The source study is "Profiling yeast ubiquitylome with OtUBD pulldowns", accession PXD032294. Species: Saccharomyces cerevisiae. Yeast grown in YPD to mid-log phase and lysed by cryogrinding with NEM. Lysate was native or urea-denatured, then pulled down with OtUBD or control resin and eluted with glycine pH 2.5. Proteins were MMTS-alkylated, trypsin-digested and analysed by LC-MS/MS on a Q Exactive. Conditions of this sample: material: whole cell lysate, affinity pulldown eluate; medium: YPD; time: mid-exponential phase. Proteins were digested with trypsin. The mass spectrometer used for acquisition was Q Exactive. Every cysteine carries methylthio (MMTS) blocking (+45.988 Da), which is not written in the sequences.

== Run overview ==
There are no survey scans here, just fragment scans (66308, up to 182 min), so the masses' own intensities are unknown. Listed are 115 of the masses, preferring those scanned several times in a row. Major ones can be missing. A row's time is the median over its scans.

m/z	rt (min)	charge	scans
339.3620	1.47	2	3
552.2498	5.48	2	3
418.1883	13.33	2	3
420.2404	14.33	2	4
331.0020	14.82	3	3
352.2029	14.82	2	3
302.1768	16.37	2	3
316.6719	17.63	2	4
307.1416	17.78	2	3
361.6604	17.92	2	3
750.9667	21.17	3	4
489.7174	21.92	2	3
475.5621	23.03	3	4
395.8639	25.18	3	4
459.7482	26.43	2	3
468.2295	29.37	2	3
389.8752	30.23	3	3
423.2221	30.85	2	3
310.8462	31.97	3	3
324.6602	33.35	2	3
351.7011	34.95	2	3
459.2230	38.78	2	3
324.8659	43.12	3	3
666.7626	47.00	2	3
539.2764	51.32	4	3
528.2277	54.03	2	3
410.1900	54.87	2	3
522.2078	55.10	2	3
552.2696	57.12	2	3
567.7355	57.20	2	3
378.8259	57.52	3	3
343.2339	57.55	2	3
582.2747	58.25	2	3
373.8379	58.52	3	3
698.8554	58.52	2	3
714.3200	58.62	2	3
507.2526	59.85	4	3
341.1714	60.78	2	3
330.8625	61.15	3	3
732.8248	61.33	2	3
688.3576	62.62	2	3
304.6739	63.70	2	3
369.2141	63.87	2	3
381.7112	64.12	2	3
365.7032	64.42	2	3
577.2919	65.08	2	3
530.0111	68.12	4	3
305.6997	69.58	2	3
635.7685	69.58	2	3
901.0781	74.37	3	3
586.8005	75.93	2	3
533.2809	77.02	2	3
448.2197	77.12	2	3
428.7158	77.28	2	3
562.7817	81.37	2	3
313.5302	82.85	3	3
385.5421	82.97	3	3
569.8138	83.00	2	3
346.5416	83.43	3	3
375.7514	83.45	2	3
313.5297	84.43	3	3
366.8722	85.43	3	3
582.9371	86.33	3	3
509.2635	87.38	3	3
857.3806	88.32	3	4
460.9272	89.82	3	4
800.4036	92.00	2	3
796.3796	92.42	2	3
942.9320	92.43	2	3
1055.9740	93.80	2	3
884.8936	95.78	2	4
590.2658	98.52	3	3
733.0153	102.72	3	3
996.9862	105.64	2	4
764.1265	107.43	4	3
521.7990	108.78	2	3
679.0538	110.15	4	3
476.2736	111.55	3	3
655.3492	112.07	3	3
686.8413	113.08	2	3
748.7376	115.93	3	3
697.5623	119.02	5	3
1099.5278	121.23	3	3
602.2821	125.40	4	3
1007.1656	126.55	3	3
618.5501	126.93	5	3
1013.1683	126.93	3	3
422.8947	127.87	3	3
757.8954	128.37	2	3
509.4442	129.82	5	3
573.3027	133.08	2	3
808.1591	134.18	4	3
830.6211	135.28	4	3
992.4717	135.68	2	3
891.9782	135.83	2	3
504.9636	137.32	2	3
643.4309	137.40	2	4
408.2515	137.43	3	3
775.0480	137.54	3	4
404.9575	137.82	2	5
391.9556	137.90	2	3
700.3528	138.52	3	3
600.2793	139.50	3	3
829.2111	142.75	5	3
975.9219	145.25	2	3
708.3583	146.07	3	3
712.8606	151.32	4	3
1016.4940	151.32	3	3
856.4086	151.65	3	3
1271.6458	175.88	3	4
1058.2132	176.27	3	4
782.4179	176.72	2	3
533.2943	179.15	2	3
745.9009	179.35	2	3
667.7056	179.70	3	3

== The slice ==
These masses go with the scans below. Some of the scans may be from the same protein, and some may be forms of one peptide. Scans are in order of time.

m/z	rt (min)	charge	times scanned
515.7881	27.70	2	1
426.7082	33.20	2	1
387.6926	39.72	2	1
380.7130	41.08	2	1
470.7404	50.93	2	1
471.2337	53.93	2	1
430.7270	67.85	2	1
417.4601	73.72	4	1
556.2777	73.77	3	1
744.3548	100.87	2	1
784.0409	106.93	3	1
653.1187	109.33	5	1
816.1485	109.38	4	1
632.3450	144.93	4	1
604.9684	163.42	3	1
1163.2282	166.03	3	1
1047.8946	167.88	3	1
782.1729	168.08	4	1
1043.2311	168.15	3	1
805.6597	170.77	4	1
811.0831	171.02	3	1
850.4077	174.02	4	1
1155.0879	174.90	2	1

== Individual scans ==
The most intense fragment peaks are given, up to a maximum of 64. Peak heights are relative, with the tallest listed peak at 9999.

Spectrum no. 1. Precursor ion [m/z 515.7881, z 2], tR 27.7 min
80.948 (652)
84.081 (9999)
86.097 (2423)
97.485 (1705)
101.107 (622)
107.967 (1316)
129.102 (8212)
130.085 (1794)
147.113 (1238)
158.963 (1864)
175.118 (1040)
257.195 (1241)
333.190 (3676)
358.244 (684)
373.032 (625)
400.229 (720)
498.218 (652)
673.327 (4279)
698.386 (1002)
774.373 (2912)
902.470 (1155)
Peak identities: 147.113: y1, 333.190: y2, 673.327: y6, 774.373: y7, 902.470: y8, 257.195: b2, 358.244: b3, 698.386: b7, 129.102: y1-H2O, 130.085: y1-NH3, 101.107: a1, 84.081: immonium K-NH3
ID: KKTPAGDWK 0.99
Source protein: Fatty acid synthase subunit alpha (FAS2, P19097)

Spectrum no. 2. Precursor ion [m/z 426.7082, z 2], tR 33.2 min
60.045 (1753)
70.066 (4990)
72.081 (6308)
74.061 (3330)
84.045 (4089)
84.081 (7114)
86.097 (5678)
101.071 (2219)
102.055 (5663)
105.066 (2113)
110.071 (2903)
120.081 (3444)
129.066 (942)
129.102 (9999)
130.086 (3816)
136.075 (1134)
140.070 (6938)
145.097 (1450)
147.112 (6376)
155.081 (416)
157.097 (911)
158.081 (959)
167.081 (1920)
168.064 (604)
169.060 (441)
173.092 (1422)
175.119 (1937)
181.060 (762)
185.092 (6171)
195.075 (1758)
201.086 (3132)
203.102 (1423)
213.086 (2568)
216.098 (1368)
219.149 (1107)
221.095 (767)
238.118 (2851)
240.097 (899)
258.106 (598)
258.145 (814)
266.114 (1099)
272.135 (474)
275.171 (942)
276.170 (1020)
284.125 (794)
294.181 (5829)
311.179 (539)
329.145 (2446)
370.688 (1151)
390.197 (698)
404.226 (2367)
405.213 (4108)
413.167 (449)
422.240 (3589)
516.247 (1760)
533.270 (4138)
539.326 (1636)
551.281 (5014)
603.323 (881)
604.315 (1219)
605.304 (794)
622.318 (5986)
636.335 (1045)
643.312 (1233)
Peak identities: 147.112: y1, 294.181: y2, 422.240: y3, 551.281: y4, 622.318: y5, 129.102: y1-H2O, 130.086: y1-NH3, 276.170: y2-H2O, 404.226: y3-H2O, 405.213: y3-NH3, 533.270: y4-H2O, 213.086: b2-H2O, 284.125: b3-H2O, 413.167: b4-H2O, 102.055: a1, 203.102: a2, 329.145: internal AEQ, 74.061: immonium T, 84.045: immonium E-H2O, 84.081: immonium K-NH3, 101.071: immonium Q, 120.081: immonium F
ID: ETAEQFK 0.99
Source protein: Fatty acid synthase subunit alpha (FAS2, P19097)

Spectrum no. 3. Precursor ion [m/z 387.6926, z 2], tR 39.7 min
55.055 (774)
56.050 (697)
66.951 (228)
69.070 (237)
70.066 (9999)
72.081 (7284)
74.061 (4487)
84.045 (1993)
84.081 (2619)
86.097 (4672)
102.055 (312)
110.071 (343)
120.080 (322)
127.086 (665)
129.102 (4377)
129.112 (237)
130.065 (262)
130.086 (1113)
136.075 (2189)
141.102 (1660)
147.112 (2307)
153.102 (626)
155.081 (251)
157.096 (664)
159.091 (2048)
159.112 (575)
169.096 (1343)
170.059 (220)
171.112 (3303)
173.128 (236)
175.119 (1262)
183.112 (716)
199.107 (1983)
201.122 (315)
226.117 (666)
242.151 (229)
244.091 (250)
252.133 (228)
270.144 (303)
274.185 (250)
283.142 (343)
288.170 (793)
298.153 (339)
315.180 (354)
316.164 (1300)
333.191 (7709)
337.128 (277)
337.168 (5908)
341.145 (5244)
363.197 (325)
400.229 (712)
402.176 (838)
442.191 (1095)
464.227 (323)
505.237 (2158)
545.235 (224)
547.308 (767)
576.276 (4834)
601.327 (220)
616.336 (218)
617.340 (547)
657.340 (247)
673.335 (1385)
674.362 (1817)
Compared with scan 1, this peptide measures about 256.19 Da lighter. The peaks in common include scan 1's y1, y2 and y6. Shifted by that mass: scan 1's b7 to 442.191 (b5 here).
Peak identities: 147.112: y1, 333.191: y2, 505.237: y4, 576.276: y5, 673.335: y6, 337.168: y6++, 199.107: b2, 270.144: b3, 442.191: b5, 129.102: y1-H2O, 130.086: y1-NH3, 315.180: y2-H2O, 316.164: y2-NH3, 252.133: b3-H2O, 74.061: a1, 171.112: a2, 242.151: a3, 141.102: internal PA-CO, 169.096: internal PA, 226.117: internal PAG, 244.091: internal AGD, 341.145: internal PAGD, 70.066: immonium P, 84.081: immonium K-NH3, 159.091: immonium W
ID: TPAGDWK 0.99
Source protein: Fatty acid synthase subunit alpha (FAS2, P19097)

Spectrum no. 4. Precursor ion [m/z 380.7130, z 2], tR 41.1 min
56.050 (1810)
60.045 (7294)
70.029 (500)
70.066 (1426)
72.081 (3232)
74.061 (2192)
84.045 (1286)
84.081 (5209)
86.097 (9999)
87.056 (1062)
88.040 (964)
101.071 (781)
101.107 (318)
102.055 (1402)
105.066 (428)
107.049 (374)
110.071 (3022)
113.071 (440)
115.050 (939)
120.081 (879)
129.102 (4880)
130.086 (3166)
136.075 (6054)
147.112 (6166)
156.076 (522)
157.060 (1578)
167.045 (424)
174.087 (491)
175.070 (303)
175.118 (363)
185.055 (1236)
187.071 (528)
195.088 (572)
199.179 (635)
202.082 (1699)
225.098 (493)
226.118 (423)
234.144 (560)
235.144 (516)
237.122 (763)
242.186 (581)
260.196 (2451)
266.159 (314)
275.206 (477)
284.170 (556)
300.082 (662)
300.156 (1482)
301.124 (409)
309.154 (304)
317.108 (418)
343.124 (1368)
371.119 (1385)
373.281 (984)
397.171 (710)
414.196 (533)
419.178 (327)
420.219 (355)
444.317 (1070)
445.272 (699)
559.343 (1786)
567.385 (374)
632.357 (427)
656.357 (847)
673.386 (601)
Peak identities: 147.112: y1, 260.196: y2, 373.281: y3, 444.317: y4, 559.343: y5, 673.386: y6, 202.082: b2, 317.108: b3, 129.102: y1-H2O, 130.086: y1-NH3, 242.186: y2-H2O, 656.357: y6-NH3, 185.055: b2-NH3, 300.082: b3-NH3, 371.119: b4-NH3, 60.045: a1, 174.087: a2, 187.071: internal DA, 300.156: internal DAL, 414.196: internal NDAL, 84.081: immonium K-NH3, 86.097: immonium L/I, 87.056: immonium N, 88.040: immonium D, 101.107: immonium K
ID: SNDALIK 0.99
Source protein: Fatty acid synthase subunit alpha (FAS2, P19097)

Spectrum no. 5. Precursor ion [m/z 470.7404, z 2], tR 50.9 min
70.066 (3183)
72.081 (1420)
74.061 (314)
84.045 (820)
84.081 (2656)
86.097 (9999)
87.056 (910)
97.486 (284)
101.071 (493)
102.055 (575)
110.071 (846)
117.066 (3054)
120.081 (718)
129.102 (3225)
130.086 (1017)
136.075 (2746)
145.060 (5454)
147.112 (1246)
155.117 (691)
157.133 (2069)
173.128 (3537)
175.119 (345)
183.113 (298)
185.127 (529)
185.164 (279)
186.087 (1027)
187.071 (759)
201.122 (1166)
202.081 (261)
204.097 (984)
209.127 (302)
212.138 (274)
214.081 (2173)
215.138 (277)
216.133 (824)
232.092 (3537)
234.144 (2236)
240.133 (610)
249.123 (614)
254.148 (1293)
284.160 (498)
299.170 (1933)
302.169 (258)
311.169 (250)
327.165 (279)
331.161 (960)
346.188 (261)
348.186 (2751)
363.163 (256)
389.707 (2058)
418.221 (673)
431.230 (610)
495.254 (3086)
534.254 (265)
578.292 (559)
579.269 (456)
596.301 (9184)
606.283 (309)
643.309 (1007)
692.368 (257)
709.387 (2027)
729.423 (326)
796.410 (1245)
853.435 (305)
Peak identities: 147.112: y1, 234.144: y2, 348.186: y3, 495.254: y4, 596.301: y5, 709.387: y6, 796.410: y7, 853.435: y8, 145.060: b2, 232.092: b3, 129.102: y1-H2O, 130.086: y1-NH3, 216.133: y2-H2O, 331.161: y3-NH3, 578.292: y5-H2O, 579.269: y5-NH3, 346.188: y6-H2O++, 389.707: y7-H2O++, 418.221: y8-H2O++, 214.081: b3-H2O, 327.165: b4-H2O, 117.066: a2, 204.097: a3, 173.128: internal SL-CO, 183.113: internal SL-H2O, 201.122: internal SL, 202.081: internal NS, 215.138: internal LT, 249.123: internal TF, 284.160: internal SLT-H2O, 302.169: internal SLT, 363.163: internal TFN, 74.061: immonium T, 84.081: immonium K-NH3, 86.097: immonium L/I, 87.056: immonium N, 120.081: immonium F
ID: SGSLTFNSK 0.99
Source protein: Fatty acid synthase subunit alpha (FAS2, P19097)

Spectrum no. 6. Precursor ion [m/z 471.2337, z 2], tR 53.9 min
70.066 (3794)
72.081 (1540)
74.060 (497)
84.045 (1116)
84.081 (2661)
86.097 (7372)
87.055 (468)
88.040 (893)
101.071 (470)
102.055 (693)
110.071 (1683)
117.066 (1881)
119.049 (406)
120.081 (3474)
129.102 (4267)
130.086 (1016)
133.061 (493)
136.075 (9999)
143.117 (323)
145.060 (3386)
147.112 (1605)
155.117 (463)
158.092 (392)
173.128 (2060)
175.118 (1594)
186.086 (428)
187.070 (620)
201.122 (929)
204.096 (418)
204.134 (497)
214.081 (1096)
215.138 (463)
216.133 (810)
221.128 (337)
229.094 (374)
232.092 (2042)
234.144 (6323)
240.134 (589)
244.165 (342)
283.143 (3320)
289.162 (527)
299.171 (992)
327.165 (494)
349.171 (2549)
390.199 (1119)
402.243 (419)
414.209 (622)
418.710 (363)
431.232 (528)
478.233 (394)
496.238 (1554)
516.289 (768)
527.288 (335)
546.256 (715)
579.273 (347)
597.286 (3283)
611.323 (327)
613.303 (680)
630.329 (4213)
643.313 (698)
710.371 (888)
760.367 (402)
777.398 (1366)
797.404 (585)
Against scan 5, the neutral mass is about 0.99 Da heavier. Recurring here: that scan's b2, b3, y1 and y2. Shifted by that mass: that scan's y3 to 349.171, y4 to 496.238, y5 to 597.286, y6 to 710.371, y7 to 797.404.
Peak identities: 147.112: y1, 234.144: y2, 349.171: y3, 496.238: y4, 597.286: y5, 710.371: y6, 797.404: y7, 145.060: b2, 232.092: b3, 129.102: y1-H2O, 130.086: y1-NH3, 216.133: y2-H2O, 478.233: y4-H2O, 579.273: y5-H2O, 390.199: y7-H2O++, 418.710: y8-H2O++, 214.081: b3-H2O, 327.165: b4-H2O, 117.066: a2, 204.096: a3, 173.128: internal SL-CO, 201.122: internal SL, 215.138: internal LT, 74.060: immonium T, 84.081: immonium K-NH3, 86.097: immonium L/I, 120.081: immonium F
ID: SGSLTFN(deam)SK 0.99
Source protein: Fatty acid synthase subunit alpha (FAS2, P19097)

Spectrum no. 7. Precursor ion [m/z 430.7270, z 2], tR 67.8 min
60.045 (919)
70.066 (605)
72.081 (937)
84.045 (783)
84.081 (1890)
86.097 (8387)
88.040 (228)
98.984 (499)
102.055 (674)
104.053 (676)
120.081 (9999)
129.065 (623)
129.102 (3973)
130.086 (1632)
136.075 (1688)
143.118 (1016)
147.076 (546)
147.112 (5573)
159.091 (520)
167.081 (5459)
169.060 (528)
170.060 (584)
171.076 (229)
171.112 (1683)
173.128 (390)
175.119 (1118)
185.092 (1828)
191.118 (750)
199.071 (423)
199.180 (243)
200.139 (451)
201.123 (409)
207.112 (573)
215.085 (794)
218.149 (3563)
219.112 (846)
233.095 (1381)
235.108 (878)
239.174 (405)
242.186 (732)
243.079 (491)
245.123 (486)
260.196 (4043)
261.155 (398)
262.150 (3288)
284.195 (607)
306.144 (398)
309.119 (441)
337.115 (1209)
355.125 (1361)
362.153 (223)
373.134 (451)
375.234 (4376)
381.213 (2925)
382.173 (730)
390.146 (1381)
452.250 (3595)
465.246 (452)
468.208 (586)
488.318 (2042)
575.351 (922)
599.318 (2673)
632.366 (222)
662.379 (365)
Peak identities: 175.119: y1, 262.150: y2, 375.234: y3, 488.318: y4, 575.351: y5, 662.379: y6, 199.071: b2, 373.134: b4, 245.123: y2-NH3, 355.125: b4-H2O, 468.208: b5-H2O, 84.045: a1, 171.076: a2, 60.045: immonium S, 86.097: immonium L/I
ID: (pyro)-QSSSLLSR 0.99
Source protein: Fatty acid synthase subunit alpha (FAS2, P19097)

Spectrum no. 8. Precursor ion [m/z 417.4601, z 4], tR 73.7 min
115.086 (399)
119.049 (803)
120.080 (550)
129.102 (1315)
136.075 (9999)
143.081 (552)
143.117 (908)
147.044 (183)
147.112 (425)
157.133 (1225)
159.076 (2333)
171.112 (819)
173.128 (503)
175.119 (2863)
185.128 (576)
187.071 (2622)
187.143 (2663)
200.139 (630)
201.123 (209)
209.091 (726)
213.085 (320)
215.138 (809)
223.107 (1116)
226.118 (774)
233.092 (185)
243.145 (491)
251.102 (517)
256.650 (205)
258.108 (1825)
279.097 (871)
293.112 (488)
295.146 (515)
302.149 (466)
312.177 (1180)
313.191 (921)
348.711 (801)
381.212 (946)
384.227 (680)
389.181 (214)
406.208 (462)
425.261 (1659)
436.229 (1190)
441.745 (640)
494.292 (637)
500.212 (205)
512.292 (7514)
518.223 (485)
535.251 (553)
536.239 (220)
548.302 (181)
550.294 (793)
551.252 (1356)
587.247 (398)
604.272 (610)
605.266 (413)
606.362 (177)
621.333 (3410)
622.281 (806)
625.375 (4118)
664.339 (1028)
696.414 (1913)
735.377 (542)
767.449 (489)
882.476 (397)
Peak identities: 175.119: y1, 312.177: y2, 425.261: y3, 512.292: y4, 256.650: y4++, 625.375: y5, 313.191: y5++, 696.414: y6, 348.711: y6++, 767.449: y7, 384.227: y7++, 882.476: y8, 441.745: y8++, 243.145: b2, 406.208: b3, 535.251: b4, 622.281: b5, 226.118: b2-NH3, 389.181: b3-NH3, 518.223: b4-NH3, 604.272: b5-H2O, 115.086: internal AA-CO, 143.081: internal AA, 157.133: internal AL-CO, 159.076: internal DA-CO, 173.128: internal LS-CO, 185.128: internal AL, 187.071: internal DA, 201.123: internal LS, 223.107: internal SY-CO, 233.092: internal SY-H2O, 251.102: internal SY, 258.108: internal DAA, 279.097: internal YD, 293.112: internal YE, 136.075: immonium Y
ID: NKYESYDAALSLHR 0.99
Source protein: Fatty acid synthase subunit alpha (FAS2, P19097)

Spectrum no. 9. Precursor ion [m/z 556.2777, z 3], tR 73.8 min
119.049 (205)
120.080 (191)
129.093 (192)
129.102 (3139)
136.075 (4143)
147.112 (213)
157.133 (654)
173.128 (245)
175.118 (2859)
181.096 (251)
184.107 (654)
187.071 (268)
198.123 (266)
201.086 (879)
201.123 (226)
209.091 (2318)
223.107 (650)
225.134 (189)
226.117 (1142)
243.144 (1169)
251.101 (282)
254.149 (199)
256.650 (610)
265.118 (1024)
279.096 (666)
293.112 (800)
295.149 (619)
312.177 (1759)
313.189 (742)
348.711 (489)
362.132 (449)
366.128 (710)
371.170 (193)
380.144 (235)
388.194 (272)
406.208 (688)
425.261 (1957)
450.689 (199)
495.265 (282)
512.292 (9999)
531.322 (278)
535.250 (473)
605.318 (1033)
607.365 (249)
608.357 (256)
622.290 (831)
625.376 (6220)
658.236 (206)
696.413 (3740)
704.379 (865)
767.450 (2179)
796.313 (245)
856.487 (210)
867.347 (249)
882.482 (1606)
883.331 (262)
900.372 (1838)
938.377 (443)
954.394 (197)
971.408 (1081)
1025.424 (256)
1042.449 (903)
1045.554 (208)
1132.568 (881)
The same neutral mass as scan 8, in a different charge state and at about the same time. Recurring here: scan 8's y4, y4++, y5, y5++, y6, y6++, y7 and y8.
Peak identities: 175.118: y1, 312.177: y2, 425.261: y3, 512.292: y4, 256.650: y4++, 625.376: y5, 313.189: y5++, 696.413: y6, 348.711: y6++, 767.450: y7, 882.482: y8, 1132.568: y10, 243.144: b2, 406.208: b3, 535.250: b4, 900.372: b7, 450.689: b7++, 971.408: b8, 1042.449: b9, 295.149: y2-NH3, 495.265: y4-NH3, 607.365: y5-H2O, 225.134: b2-H2O, 226.117: b2-NH3, 388.194: b3-H2O, 1025.424: b9-NH3, 173.128: internal LS-CO, 187.071: internal DA, 201.123: internal LS, 223.107: internal SY-CO, 251.101: internal SY, 265.118: internal YE-CO, 279.096: internal YD, 293.112: internal YE, 362.132: internal YES-H2O, 366.128: internal SYD, 380.144: internal YES, 136.075: immonium Y
ID: NKYESYDAALSLHR 0.95
Source protein: Fatty acid synthase subunit alpha (FAS2, P19097)

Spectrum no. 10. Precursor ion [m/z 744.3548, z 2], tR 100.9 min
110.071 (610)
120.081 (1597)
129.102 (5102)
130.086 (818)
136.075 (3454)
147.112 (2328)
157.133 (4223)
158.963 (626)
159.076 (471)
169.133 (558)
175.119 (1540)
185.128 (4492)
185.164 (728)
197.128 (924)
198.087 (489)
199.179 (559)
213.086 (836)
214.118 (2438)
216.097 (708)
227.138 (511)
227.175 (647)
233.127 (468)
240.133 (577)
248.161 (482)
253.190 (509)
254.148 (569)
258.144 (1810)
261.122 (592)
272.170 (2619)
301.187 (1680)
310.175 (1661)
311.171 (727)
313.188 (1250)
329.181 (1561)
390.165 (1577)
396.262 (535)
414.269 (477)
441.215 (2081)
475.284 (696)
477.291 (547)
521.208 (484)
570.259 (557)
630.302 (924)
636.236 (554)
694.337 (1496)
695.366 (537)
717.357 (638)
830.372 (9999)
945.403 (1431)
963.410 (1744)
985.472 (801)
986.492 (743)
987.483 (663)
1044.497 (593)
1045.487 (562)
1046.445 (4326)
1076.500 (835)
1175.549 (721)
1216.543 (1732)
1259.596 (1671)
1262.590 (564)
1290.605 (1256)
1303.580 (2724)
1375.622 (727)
Peak identities: 147.112: y1, 310.175: y2, 441.215: y3, 570.259: y4, 830.372: y6, 945.403: y7, 1046.445: y8, 1216.543: y10, 1303.580: y11, 185.128: b2, 329.181: b4, 129.102: y1-H2O, 130.086: y1-NH3, 254.148: b3-H2O, 311.171: b4-H2O, 157.133: a2, 301.187: a4, 159.076: internal AS, 198.087: internal ASG-H2O, 213.086: internal DP, 216.097: internal ASG, 233.127: internal PY-CO, 240.133: internal SGI-H2O, 258.144: internal SGI, 261.122: internal PY, 390.165: internal PYE, 521.208: internal PYEM, 136.075: immonium Y
ID: IASGITDPYEMYK 0.99
Source protein: Fatty acid synthase subunit alpha (FAS2, P19097)

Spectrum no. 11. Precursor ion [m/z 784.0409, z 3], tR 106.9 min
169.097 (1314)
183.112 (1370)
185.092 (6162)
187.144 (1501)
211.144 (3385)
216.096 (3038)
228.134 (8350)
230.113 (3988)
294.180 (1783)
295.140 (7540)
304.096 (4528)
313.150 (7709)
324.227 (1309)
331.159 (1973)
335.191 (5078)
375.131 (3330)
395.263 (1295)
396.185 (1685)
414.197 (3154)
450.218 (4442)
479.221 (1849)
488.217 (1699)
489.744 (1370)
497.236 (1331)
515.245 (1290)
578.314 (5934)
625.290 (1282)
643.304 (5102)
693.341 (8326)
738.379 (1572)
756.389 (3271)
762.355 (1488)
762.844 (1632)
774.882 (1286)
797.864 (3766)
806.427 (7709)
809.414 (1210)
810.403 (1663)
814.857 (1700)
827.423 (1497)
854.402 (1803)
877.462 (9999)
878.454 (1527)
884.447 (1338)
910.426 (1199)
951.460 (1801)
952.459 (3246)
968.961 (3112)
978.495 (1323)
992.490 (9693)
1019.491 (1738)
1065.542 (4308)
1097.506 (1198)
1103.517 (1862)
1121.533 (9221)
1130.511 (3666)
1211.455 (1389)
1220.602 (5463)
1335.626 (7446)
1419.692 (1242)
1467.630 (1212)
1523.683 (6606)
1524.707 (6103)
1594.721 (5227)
Peak identities: 335.191: y3, 450.218: y4, 578.314: y5, 693.341: y6, 806.427: y7, 877.462: y8, 992.490: y9, 1121.533: y10, 1220.602: y11, 1335.626: y12, 1523.683: y14, 762.355: y14++, 1594.721: y15, 797.864: y15++, 854.402: y16++, 968.961: y18++, 1019.491: y19++, 185.092: b2, 313.150: b3, 414.197: b4, 515.245: b5, 643.304: b6, 756.389: b7, 827.423: b8, 884.447: b9, 1130.511: b11, 1103.517: y10-H2O, 295.140: b3-H2O, 396.185: b4-H2O, 497.236: b5-H2O, 625.290: b6-H2O, 738.379: b7-H2O, 809.414: b8-H2O, 810.403: b8-NH3, 216.096: internal SQ, 230.113: internal QT, 304.096: internal GMD, 331.159: internal QTT, 375.131: internal AGMD
ID: PSQTTQLAGMDVEDALDKDSTK 0.99
Source protein: Fatty acid synthase subunit alpha (FAS2, P19097)

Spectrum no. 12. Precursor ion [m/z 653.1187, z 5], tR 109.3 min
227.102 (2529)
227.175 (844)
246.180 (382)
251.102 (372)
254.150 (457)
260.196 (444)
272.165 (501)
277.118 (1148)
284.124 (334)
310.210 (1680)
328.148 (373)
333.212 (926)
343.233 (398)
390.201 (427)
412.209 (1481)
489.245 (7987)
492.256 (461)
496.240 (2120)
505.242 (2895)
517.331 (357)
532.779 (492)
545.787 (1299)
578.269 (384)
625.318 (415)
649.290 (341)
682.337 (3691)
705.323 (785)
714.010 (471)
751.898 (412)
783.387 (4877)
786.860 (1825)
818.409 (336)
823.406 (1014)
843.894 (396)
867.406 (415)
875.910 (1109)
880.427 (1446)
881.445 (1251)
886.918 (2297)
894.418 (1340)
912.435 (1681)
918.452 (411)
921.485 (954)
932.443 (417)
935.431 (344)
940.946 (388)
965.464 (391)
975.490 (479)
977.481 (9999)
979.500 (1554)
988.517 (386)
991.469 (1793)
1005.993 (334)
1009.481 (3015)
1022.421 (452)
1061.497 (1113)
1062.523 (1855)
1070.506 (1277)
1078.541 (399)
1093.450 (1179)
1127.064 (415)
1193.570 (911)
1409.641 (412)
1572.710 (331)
Peak identities: 246.180: y2, 333.212: y3, 625.318: y5, 682.337: y6, 783.387: y7, 912.435: y8, 1009.481: y9, 505.242: y9++, 818.409: b14++, 875.910: b15++, 932.443: b16++, 1005.993: b17++, 1070.506: b18++, 714.010: b18+++, 1127.064: b19++, 894.418: y8-H2O, 991.469: y9-H2O, 496.240: y9-H2O++, 284.124: b3-H2O, 867.406: b15-NH3++, 1061.497: b18-H2O++, 328.148: internal PET, 390.201: internal IFE
ID: ETAEQFKHQHGDKVDIFEIPETGEYSVK 0.90
Source protein: Fatty acid synthase subunit alpha (FAS2, P19097)

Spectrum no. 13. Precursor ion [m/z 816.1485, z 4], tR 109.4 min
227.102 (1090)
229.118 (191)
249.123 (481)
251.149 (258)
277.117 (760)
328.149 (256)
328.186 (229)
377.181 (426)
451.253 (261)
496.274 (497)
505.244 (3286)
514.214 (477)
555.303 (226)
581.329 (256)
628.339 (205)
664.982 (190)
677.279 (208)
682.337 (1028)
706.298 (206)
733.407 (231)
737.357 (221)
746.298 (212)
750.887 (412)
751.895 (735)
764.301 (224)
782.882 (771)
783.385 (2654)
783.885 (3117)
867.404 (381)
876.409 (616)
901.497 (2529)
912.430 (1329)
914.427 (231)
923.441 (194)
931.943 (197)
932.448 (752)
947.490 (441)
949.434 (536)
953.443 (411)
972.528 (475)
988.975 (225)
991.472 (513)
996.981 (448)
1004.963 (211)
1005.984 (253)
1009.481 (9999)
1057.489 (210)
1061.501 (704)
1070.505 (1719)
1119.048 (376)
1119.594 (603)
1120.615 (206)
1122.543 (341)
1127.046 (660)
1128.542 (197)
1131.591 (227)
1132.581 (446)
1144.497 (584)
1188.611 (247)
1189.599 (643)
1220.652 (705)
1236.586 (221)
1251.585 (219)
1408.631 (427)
The same neutral mass as scan 12, at another charge and at about the same time. Shared peaks include scan 12's b17++, b18++, b19++, y6, y7, y8, y9 and y9++.
Peak identities: 496.274: y4, 682.337: y6, 783.385: y7, 912.430: y8, 1009.481: y9, 505.244: y9++, 783.885: y27++++, 706.298: b6, 1408.631: b12, 932.448: b16++, 1005.984: b17++, 1070.505: b18++, 1127.046: b19++, 991.472: y9-H2O, 953.443: b8-H2O, 923.441: b16-H2O++, 996.981: b17-H2O++, 1061.501: b18-H2O++, 227.102: internal PE, 229.118: internal DI, 249.123: internal FE-CO, 277.117: internal FE, 328.149: internal PET, 328.186: internal VDI, 514.214: internal PETGE, 677.279: internal PETGEY
ID: ETAEQFKHQHGDKVDIFEIPETGEYSVK 0.90
Source protein: Fatty acid synthase subunit alpha (FAS2, P19097)

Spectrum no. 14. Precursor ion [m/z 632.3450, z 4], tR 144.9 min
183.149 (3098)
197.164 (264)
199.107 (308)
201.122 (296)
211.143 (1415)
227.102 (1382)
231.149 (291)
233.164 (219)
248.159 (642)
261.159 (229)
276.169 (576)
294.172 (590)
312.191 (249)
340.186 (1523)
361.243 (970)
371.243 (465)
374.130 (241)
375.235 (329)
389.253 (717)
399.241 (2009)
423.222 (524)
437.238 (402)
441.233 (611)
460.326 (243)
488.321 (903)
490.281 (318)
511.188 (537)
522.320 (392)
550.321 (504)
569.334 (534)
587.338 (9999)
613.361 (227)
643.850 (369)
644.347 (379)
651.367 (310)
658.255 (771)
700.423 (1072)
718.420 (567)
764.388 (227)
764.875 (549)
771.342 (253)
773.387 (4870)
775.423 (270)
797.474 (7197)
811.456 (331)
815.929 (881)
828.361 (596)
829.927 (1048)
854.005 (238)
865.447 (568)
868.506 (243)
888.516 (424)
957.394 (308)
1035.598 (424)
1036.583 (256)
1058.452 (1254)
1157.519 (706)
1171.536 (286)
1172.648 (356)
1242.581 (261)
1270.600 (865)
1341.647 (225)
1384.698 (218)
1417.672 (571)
Peak identities: 248.159: y2, 361.243: y3, 490.281: y4, 587.338: y5, 294.172: y5++, 700.423: y6, 797.474: y7, 399.241: y7++, 868.506: y8, 276.169: b2, 389.253: b3, 488.321: b4, 888.516: b8, 1172.648: b10, 643.850: b11++, 773.387: b14++, 829.927: b15++, 865.447: b16++, 371.243: b3-H2O, 764.388: b14-H2O++, 764.875: b14-NH3++, 460.326: a4, 183.149: internal PL-CO, 199.107: internal PE-CO, 201.122: internal VT, 211.143: internal PL, 227.102: internal PE, 233.164: internal FI-CO, 261.159: internal FI, 340.186: internal LPE, 374.130: internal NSGD, 437.238: internal PLPE, 441.233: internal PELT, 550.321: internal PLPEL, 651.367: internal PLPELT, 644.347: b11++ 13C
ID: KFIVTEGIFHNSGDLAPLPELTK 0.99
Source protein: Serine palmitoyltransferase 1 (LCB1, P25045)

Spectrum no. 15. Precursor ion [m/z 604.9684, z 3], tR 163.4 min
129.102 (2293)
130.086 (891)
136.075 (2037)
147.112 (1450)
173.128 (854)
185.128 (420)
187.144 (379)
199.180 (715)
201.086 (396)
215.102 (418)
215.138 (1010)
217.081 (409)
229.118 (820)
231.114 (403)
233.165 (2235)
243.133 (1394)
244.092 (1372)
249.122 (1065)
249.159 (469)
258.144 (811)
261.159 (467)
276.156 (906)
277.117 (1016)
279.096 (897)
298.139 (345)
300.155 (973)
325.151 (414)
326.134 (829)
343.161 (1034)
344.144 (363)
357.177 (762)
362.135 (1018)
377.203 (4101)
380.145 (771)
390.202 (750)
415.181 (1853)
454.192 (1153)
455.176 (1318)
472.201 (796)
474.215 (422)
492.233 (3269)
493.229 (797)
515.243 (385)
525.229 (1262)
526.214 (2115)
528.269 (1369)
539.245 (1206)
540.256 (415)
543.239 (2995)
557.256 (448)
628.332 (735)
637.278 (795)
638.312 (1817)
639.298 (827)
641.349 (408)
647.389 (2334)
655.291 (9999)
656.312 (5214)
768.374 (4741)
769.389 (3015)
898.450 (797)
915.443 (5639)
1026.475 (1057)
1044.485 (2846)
Peak identities: 147.112: y1, 276.156: y2, 377.203: y3, 492.233: y4, 655.291: y5, 768.374: y6, 915.443: y7, 1044.485: y8, 244.092: b2, 343.161: b3, 472.201: b4, 543.239: b5, 898.450: b8, 129.102: y1-H2O, 130.086: y1-NH3, 258.144: y2-H2O, 474.215: y4-H2O, 637.278: y5-H2O, 1026.475: y8-H2O, 325.151: b3-H2O, 326.134: b3-NH3, 454.192: b4-H2O, 455.176: b4-NH3, 525.229: b5-H2O, 526.214: b5-NH3, 638.312: b6-H2O, 639.298: b6-NH3, 515.243: a5, 185.128: internal AL, 201.086: internal EA, 215.102: internal DV, 215.138: internal IE-CO, 217.081: internal DT, 229.118: internal VE, 233.165: internal FI-CO, 243.133: internal IE, 249.122: internal EF-CO, 261.159: internal FI, 277.117: internal EF, 279.096: internal YD, 300.155: internal VEA, 344.144: internal DVE, 362.135: internal YDT-H2O, 380.145: internal YDT, 390.202: internal IEF, 415.181: internal DVEA, 493.229: internal IYDT, 539.245: internal FIYD, 136.075: immonium Y
ID: QDVEALIEFIYDTEK 0.99
Source protein: Fatty acid synthase subunit alpha (FAS2, P19097)

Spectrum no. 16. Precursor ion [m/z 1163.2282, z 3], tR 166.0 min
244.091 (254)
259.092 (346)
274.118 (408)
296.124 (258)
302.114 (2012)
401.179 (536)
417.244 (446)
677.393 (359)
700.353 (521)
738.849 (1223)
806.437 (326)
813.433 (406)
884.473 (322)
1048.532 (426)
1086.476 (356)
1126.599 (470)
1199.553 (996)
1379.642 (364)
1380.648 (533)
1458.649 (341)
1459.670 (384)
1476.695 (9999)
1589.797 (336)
Peak identities: 417.244: y3, 677.393: y5, 806.437: y6, 1048.532: y8, 1379.642: y11, 1476.695: y12, 738.849: y12++, 1589.797: y13, 302.114: b2, 401.179: b3, 1086.476: b9, 1199.553: b10, 1459.670: y12-NH3, 274.118: a2, 244.091: internal EN, 259.092: internal EE, 1380.648: y11 13C
ID: DWVENELEALKLEAEEIPSEDQNEFLLER 0.90
Source protein: Fatty acid synthase subunit alpha (FAS2, P19097)

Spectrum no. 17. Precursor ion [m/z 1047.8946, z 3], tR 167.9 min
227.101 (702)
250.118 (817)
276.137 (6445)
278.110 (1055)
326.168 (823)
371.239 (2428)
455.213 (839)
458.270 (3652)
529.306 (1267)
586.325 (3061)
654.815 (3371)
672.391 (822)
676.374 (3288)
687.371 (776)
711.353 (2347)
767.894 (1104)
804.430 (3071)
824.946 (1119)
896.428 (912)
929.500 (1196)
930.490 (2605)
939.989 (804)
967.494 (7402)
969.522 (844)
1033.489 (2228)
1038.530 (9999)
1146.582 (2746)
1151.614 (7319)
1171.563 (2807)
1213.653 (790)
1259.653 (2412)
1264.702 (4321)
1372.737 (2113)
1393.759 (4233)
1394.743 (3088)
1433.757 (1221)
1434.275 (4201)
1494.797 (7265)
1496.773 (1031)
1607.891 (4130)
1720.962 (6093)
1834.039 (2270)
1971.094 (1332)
Peak identities: 371.239: y3, 458.270: y4, 529.306: y5, 676.374: y6, 804.430: y7, 967.494: y8, 1038.530: y9, 1151.614: y10, 1264.702: y11, 1393.759: y12, 1494.797: y13, 1607.891: y14, 1720.962: y15, 1834.039: y16, 1971.094: y17, 1433.757: y25++, 276.137: b2, 1171.563: b10, 654.815: b11++, 711.353: b12++, 767.894: b13++, 930.490: b16-H2O++, 227.101: internal PE, 326.168: internal PEV, 455.213: internal PEVE
ID: M(ox)KPEVEQELAHILLTELLAYQFASPVR 0.99
Source protein: Fatty acid synthase subunit alpha (FAS2, P19097)

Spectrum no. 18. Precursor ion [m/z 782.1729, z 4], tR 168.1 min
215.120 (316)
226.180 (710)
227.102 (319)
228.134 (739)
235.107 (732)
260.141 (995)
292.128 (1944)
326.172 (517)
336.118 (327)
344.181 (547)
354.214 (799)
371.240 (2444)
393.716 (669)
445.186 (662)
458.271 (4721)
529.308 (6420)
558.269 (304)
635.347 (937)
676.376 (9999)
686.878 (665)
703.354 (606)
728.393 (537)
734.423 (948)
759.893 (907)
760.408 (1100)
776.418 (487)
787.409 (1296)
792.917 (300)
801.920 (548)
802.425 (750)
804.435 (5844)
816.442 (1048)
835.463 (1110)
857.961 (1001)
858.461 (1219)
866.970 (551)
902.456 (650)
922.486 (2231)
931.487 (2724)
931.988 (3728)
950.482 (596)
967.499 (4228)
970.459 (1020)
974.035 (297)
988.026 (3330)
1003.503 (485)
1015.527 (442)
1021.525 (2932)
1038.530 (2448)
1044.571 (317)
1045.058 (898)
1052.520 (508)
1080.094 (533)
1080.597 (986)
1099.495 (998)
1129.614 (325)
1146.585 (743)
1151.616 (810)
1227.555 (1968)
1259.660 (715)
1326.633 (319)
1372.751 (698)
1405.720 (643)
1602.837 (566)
Compared with scan 17, this peptide measures about 16.00 Da lighter. Shared peaks include that scan's y3, y4, y5, y6, y7, y8, y9 and y10. Shifted by that mass, divided by the ion's charge: that scan's b2 to 260.141, b12++ to 703.354, b13++ to 759.893.
Peak identities: 371.240: y3, 458.271: y4, 529.308: y5, 676.376: y6, 804.435: y7, 967.499: y8, 1038.530: y9, 1151.616: y10, 260.141: b2, 1405.720: b12, 703.354: b12++, 759.893: b13++, 816.442: b14++, 866.970: b15++, 931.487: b16++, 988.026: b17++, 1044.571: b18++, 1080.094: b19++, 354.214: y3-NH3, 787.409: y7-NH3, 393.716: y7-H2O++, 235.107: b4-NH3++, 857.961: b15-H2O++, 858.461: b15-NH3++, 922.486: b16-H2O++, 227.102: internal PE, 292.128: internal YQ, 326.172: internal PEV, 344.181: internal LTE, 931.988: b16++ 13C, 1080.597: b19++ 13C
ID: MKPEVEQELAHILLTELLAYQFASPVR 0.99
Source protein: Fatty acid synthase subunit alpha (FAS2, P19097)

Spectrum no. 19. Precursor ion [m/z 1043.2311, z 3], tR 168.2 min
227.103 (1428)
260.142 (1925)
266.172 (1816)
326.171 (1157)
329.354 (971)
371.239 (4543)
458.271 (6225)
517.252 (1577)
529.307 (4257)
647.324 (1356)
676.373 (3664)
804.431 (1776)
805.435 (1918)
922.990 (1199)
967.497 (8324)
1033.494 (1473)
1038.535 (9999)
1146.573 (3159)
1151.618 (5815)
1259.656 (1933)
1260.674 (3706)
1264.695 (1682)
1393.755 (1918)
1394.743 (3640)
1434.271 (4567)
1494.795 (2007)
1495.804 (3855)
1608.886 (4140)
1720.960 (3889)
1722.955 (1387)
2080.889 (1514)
Peak identities: 371.239: y3, 458.271: y4, 529.307: y5, 676.373: y6, 804.431: y7, 967.497: y8, 1038.535: y9, 1151.618: y10, 1264.695: y11, 1393.755: y12, 1494.795: y13, 1720.960: y15, 260.142: b2, 227.103: internal PE, 326.171: internal PEV, 805.435: y7 13C, 1495.804: y13 13C
ID: MKPEVEQELAHILLTELLAYQFASPVR at M+2 0.98
Source protein: Fatty acid synthase subunit alpha (FAS2, P19097)

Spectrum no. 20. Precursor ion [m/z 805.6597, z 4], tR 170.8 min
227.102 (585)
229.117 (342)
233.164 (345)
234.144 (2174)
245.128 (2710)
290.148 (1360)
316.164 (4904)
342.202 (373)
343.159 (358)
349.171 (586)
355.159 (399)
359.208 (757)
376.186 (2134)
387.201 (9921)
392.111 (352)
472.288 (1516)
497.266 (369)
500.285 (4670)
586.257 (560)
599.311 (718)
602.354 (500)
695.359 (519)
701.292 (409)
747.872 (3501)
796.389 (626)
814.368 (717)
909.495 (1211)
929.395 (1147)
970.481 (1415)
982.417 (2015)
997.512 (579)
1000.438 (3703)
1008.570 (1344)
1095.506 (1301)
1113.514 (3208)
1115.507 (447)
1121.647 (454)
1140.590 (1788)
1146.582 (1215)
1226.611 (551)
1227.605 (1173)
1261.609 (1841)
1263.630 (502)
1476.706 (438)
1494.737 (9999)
Peak identities: 234.144: y2, 349.171: y3, 599.311: y5, 970.481: y8, 1140.590: y10, 1494.737: y13, 747.872: y13++, 997.512: y18++, 343.159: b4, 586.257: b6, 701.292: b7, 814.368: b8, 929.395: b9, 1000.438: b10, 1113.514: b11, 1226.611: b12, 1476.706: y13-H2O, 982.417: b10-H2O, 1095.506: b11-H2O, 227.102: internal PE, 229.117: internal DL, 245.128: internal PF, 290.148: internal FAA, 316.164: internal PFA, 355.159: internal PEQ, 387.201: internal PFAA, 500.285: internal PFAAI
ID: N(deam)GGLGWDLDAIIPFAAIPEQGIELEHIDSK 0.90
Source protein: Fatty acid synthase subunit alpha (FAS2, P19097)

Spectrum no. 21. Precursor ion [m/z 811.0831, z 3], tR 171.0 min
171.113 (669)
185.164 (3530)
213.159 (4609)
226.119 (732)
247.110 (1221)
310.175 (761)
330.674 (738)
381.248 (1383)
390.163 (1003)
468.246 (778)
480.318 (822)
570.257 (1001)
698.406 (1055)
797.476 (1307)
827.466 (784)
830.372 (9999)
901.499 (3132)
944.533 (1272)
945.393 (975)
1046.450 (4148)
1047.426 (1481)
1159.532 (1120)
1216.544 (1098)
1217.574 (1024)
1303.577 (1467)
Compared with scan 10, the neutral mass is about 943.53 Da heavier. The peaks in common include that scan's y2, y4, y6, y7, y8, y10 and y11.
Peak identities: 310.175: y2, 570.257: y4, 830.372: y6, 945.393: y7, 1046.450: y8, 1159.532: y9, 1216.544: y10, 1303.577: y11, 213.159: b2, 797.476: b8, 944.533: b9, 381.248: b4-H2O, 480.318: b5-H2O, 185.164: a2, 171.113: internal GI, 390.163: internal PYE
ID: VLVSVVEAFIASGITDPYEMYK 0.99
Source protein: Fatty acid synthase subunit alpha (FAS2, P19097)

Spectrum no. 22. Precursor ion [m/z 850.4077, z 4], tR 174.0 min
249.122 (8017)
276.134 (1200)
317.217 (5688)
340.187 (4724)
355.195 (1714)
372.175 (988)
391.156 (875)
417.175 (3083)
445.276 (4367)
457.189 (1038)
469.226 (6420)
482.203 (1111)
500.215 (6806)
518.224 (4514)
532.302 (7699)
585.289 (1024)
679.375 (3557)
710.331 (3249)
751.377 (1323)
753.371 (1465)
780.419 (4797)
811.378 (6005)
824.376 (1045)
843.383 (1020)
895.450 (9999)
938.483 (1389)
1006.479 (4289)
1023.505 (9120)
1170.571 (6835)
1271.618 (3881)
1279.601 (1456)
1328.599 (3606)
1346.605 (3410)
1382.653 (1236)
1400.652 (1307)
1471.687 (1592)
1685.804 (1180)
Peak identities: 317.217: y3, 445.276: y5, 532.302: y6, 679.375: y7, 340.187: y7++, 780.419: y8, 895.450: y9, 1023.505: y10, 1170.571: y11, 1271.618: y12, 1400.652: y13, 1471.687: y14, 1346.605: b12, 1685.804: b15, 843.383: b15++, 1006.479: y10-NH3, 1382.653: y13-H2O, 417.175: b4-H2O, 518.224: b5-H2O, 1328.599: b12-H2O, 249.122: a2, 276.134: internal FQ, 355.195: internal PEK, 372.175: internal LEE, 391.156: internal FQD, 457.189: internal PEET, 469.226: internal PLEE, 710.331: internal PEKPEE
ID: EFGTTPEKPEETPLEELAETFQDTFSGALGK 0.90
Source protein: Fatty acid synthase subunit alpha (FAS2, P19097)

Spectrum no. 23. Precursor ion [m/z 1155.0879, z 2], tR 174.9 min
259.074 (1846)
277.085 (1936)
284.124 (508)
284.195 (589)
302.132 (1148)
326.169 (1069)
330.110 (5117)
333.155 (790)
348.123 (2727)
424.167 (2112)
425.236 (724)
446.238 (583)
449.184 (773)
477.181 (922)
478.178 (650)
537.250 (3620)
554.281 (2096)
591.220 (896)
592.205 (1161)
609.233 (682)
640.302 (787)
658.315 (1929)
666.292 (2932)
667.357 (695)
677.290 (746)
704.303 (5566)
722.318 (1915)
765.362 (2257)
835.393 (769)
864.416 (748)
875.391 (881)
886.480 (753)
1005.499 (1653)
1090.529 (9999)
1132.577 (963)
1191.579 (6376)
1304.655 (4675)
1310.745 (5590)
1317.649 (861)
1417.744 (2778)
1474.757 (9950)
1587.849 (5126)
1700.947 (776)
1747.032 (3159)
Peak identities: 424.167: y3, 537.250: y4, 666.292: y5, 765.362: y6, 864.416: y7, 1090.529: y9, 1191.579: y10, 1304.655: y11, 1417.744: y12, 1474.757: y13, 1587.849: y14, 1700.947: y15, 277.085: b2, 348.123: b3, 609.233: b5, 722.318: b6, 835.393: b7, 1005.499: b9, 259.074: b2-H2O, 284.124: b3-CH4SO, 330.110: b3-H2O, 477.181: b4-H2O, 591.220: b5-H2O, 592.205: b5-NH3, 658.315: b6-CH4SO, 704.303: b6-H2O, 875.391: b8-NH3, 284.195: internal LLG, 326.169: internal PEV, 333.155: internal AFN, 425.236: internal PEVV, 446.238: internal AFNL, 554.281: internal PEVVE
ID: EM(ox)AFNLLGLLTPEVVELCQK 0.99
Source protein: Fatty acid synthase subunit alpha (FAS2, P19097)

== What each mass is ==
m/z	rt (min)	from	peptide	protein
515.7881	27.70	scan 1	KKTPAGDWK	FAS2
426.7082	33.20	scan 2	ETAEQFK	FAS2
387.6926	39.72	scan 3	TPAGDWK	FAS2
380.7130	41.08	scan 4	SNDALIK	FAS2
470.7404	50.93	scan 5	SGSLTFNSK	FAS2
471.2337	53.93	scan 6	SGSLTFN(deam)SK	FAS2
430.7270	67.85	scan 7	(pyro)-QSSSLLSR	FAS2
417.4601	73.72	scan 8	NKYESYDAALSLHR	FAS2
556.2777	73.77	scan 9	NKYESYDAALSLHR	FAS2
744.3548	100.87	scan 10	IASGITDPYEMYK	FAS2
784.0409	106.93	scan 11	PSQTTQLAGMDVEDALDKDSTK	FAS2
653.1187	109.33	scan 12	ETAEQFKHQHGDKVDIFEIPETGEYSVK	FAS2
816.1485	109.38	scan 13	ETAEQFKHQHGDKVDIFEIPETGEYSVK	FAS2
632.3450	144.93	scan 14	KFIVTEGIFHNSGDLAPLPELTK	LCB1
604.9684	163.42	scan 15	QDVEALIEFIYDTEK	FAS2
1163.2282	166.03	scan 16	DWVENELEALKLEAEEIPSEDQNEFLLER	FAS2
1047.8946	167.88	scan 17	M(ox)KPEVEQELAHILLTELLAYQFASPVR	FAS2
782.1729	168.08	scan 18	MKPEVEQELAHILLTELLAYQFASPVR	FAS2
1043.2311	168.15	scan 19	MKPEVEQELAHILLTELLAYQFASPVR at M+2	FAS2
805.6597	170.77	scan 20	N(deam)GGLGWDLDAIIPFAAIPEQGIELEHIDSK	FAS2
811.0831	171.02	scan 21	VLVSVVEAFIASGITDPYEMYK	FAS2
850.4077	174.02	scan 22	EFGTTPEKPEETPLEELAETFQDTFSGALGK	FAS2
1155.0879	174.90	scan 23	EM(ox)AFNLLGLLTPEVVELCQK	FAS2

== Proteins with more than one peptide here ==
- Scans 1, 2, 3, 4, 5, 6, 7, 8, 9, 10, 11, 12, 13, 15, 16, 17, 18, 19, 20, 21, 22 and 23: 17 peptides of Fatty acid synthase subunit alpha (FAS2, P19097). These scans cover residues 1-27, 63-76, 193-231, 443-449, 590-611, 642-650, 743-787, 900-919, 1139-1166, 1215-1236, 1461-1489 and 1728-1736 of its 1887 residues.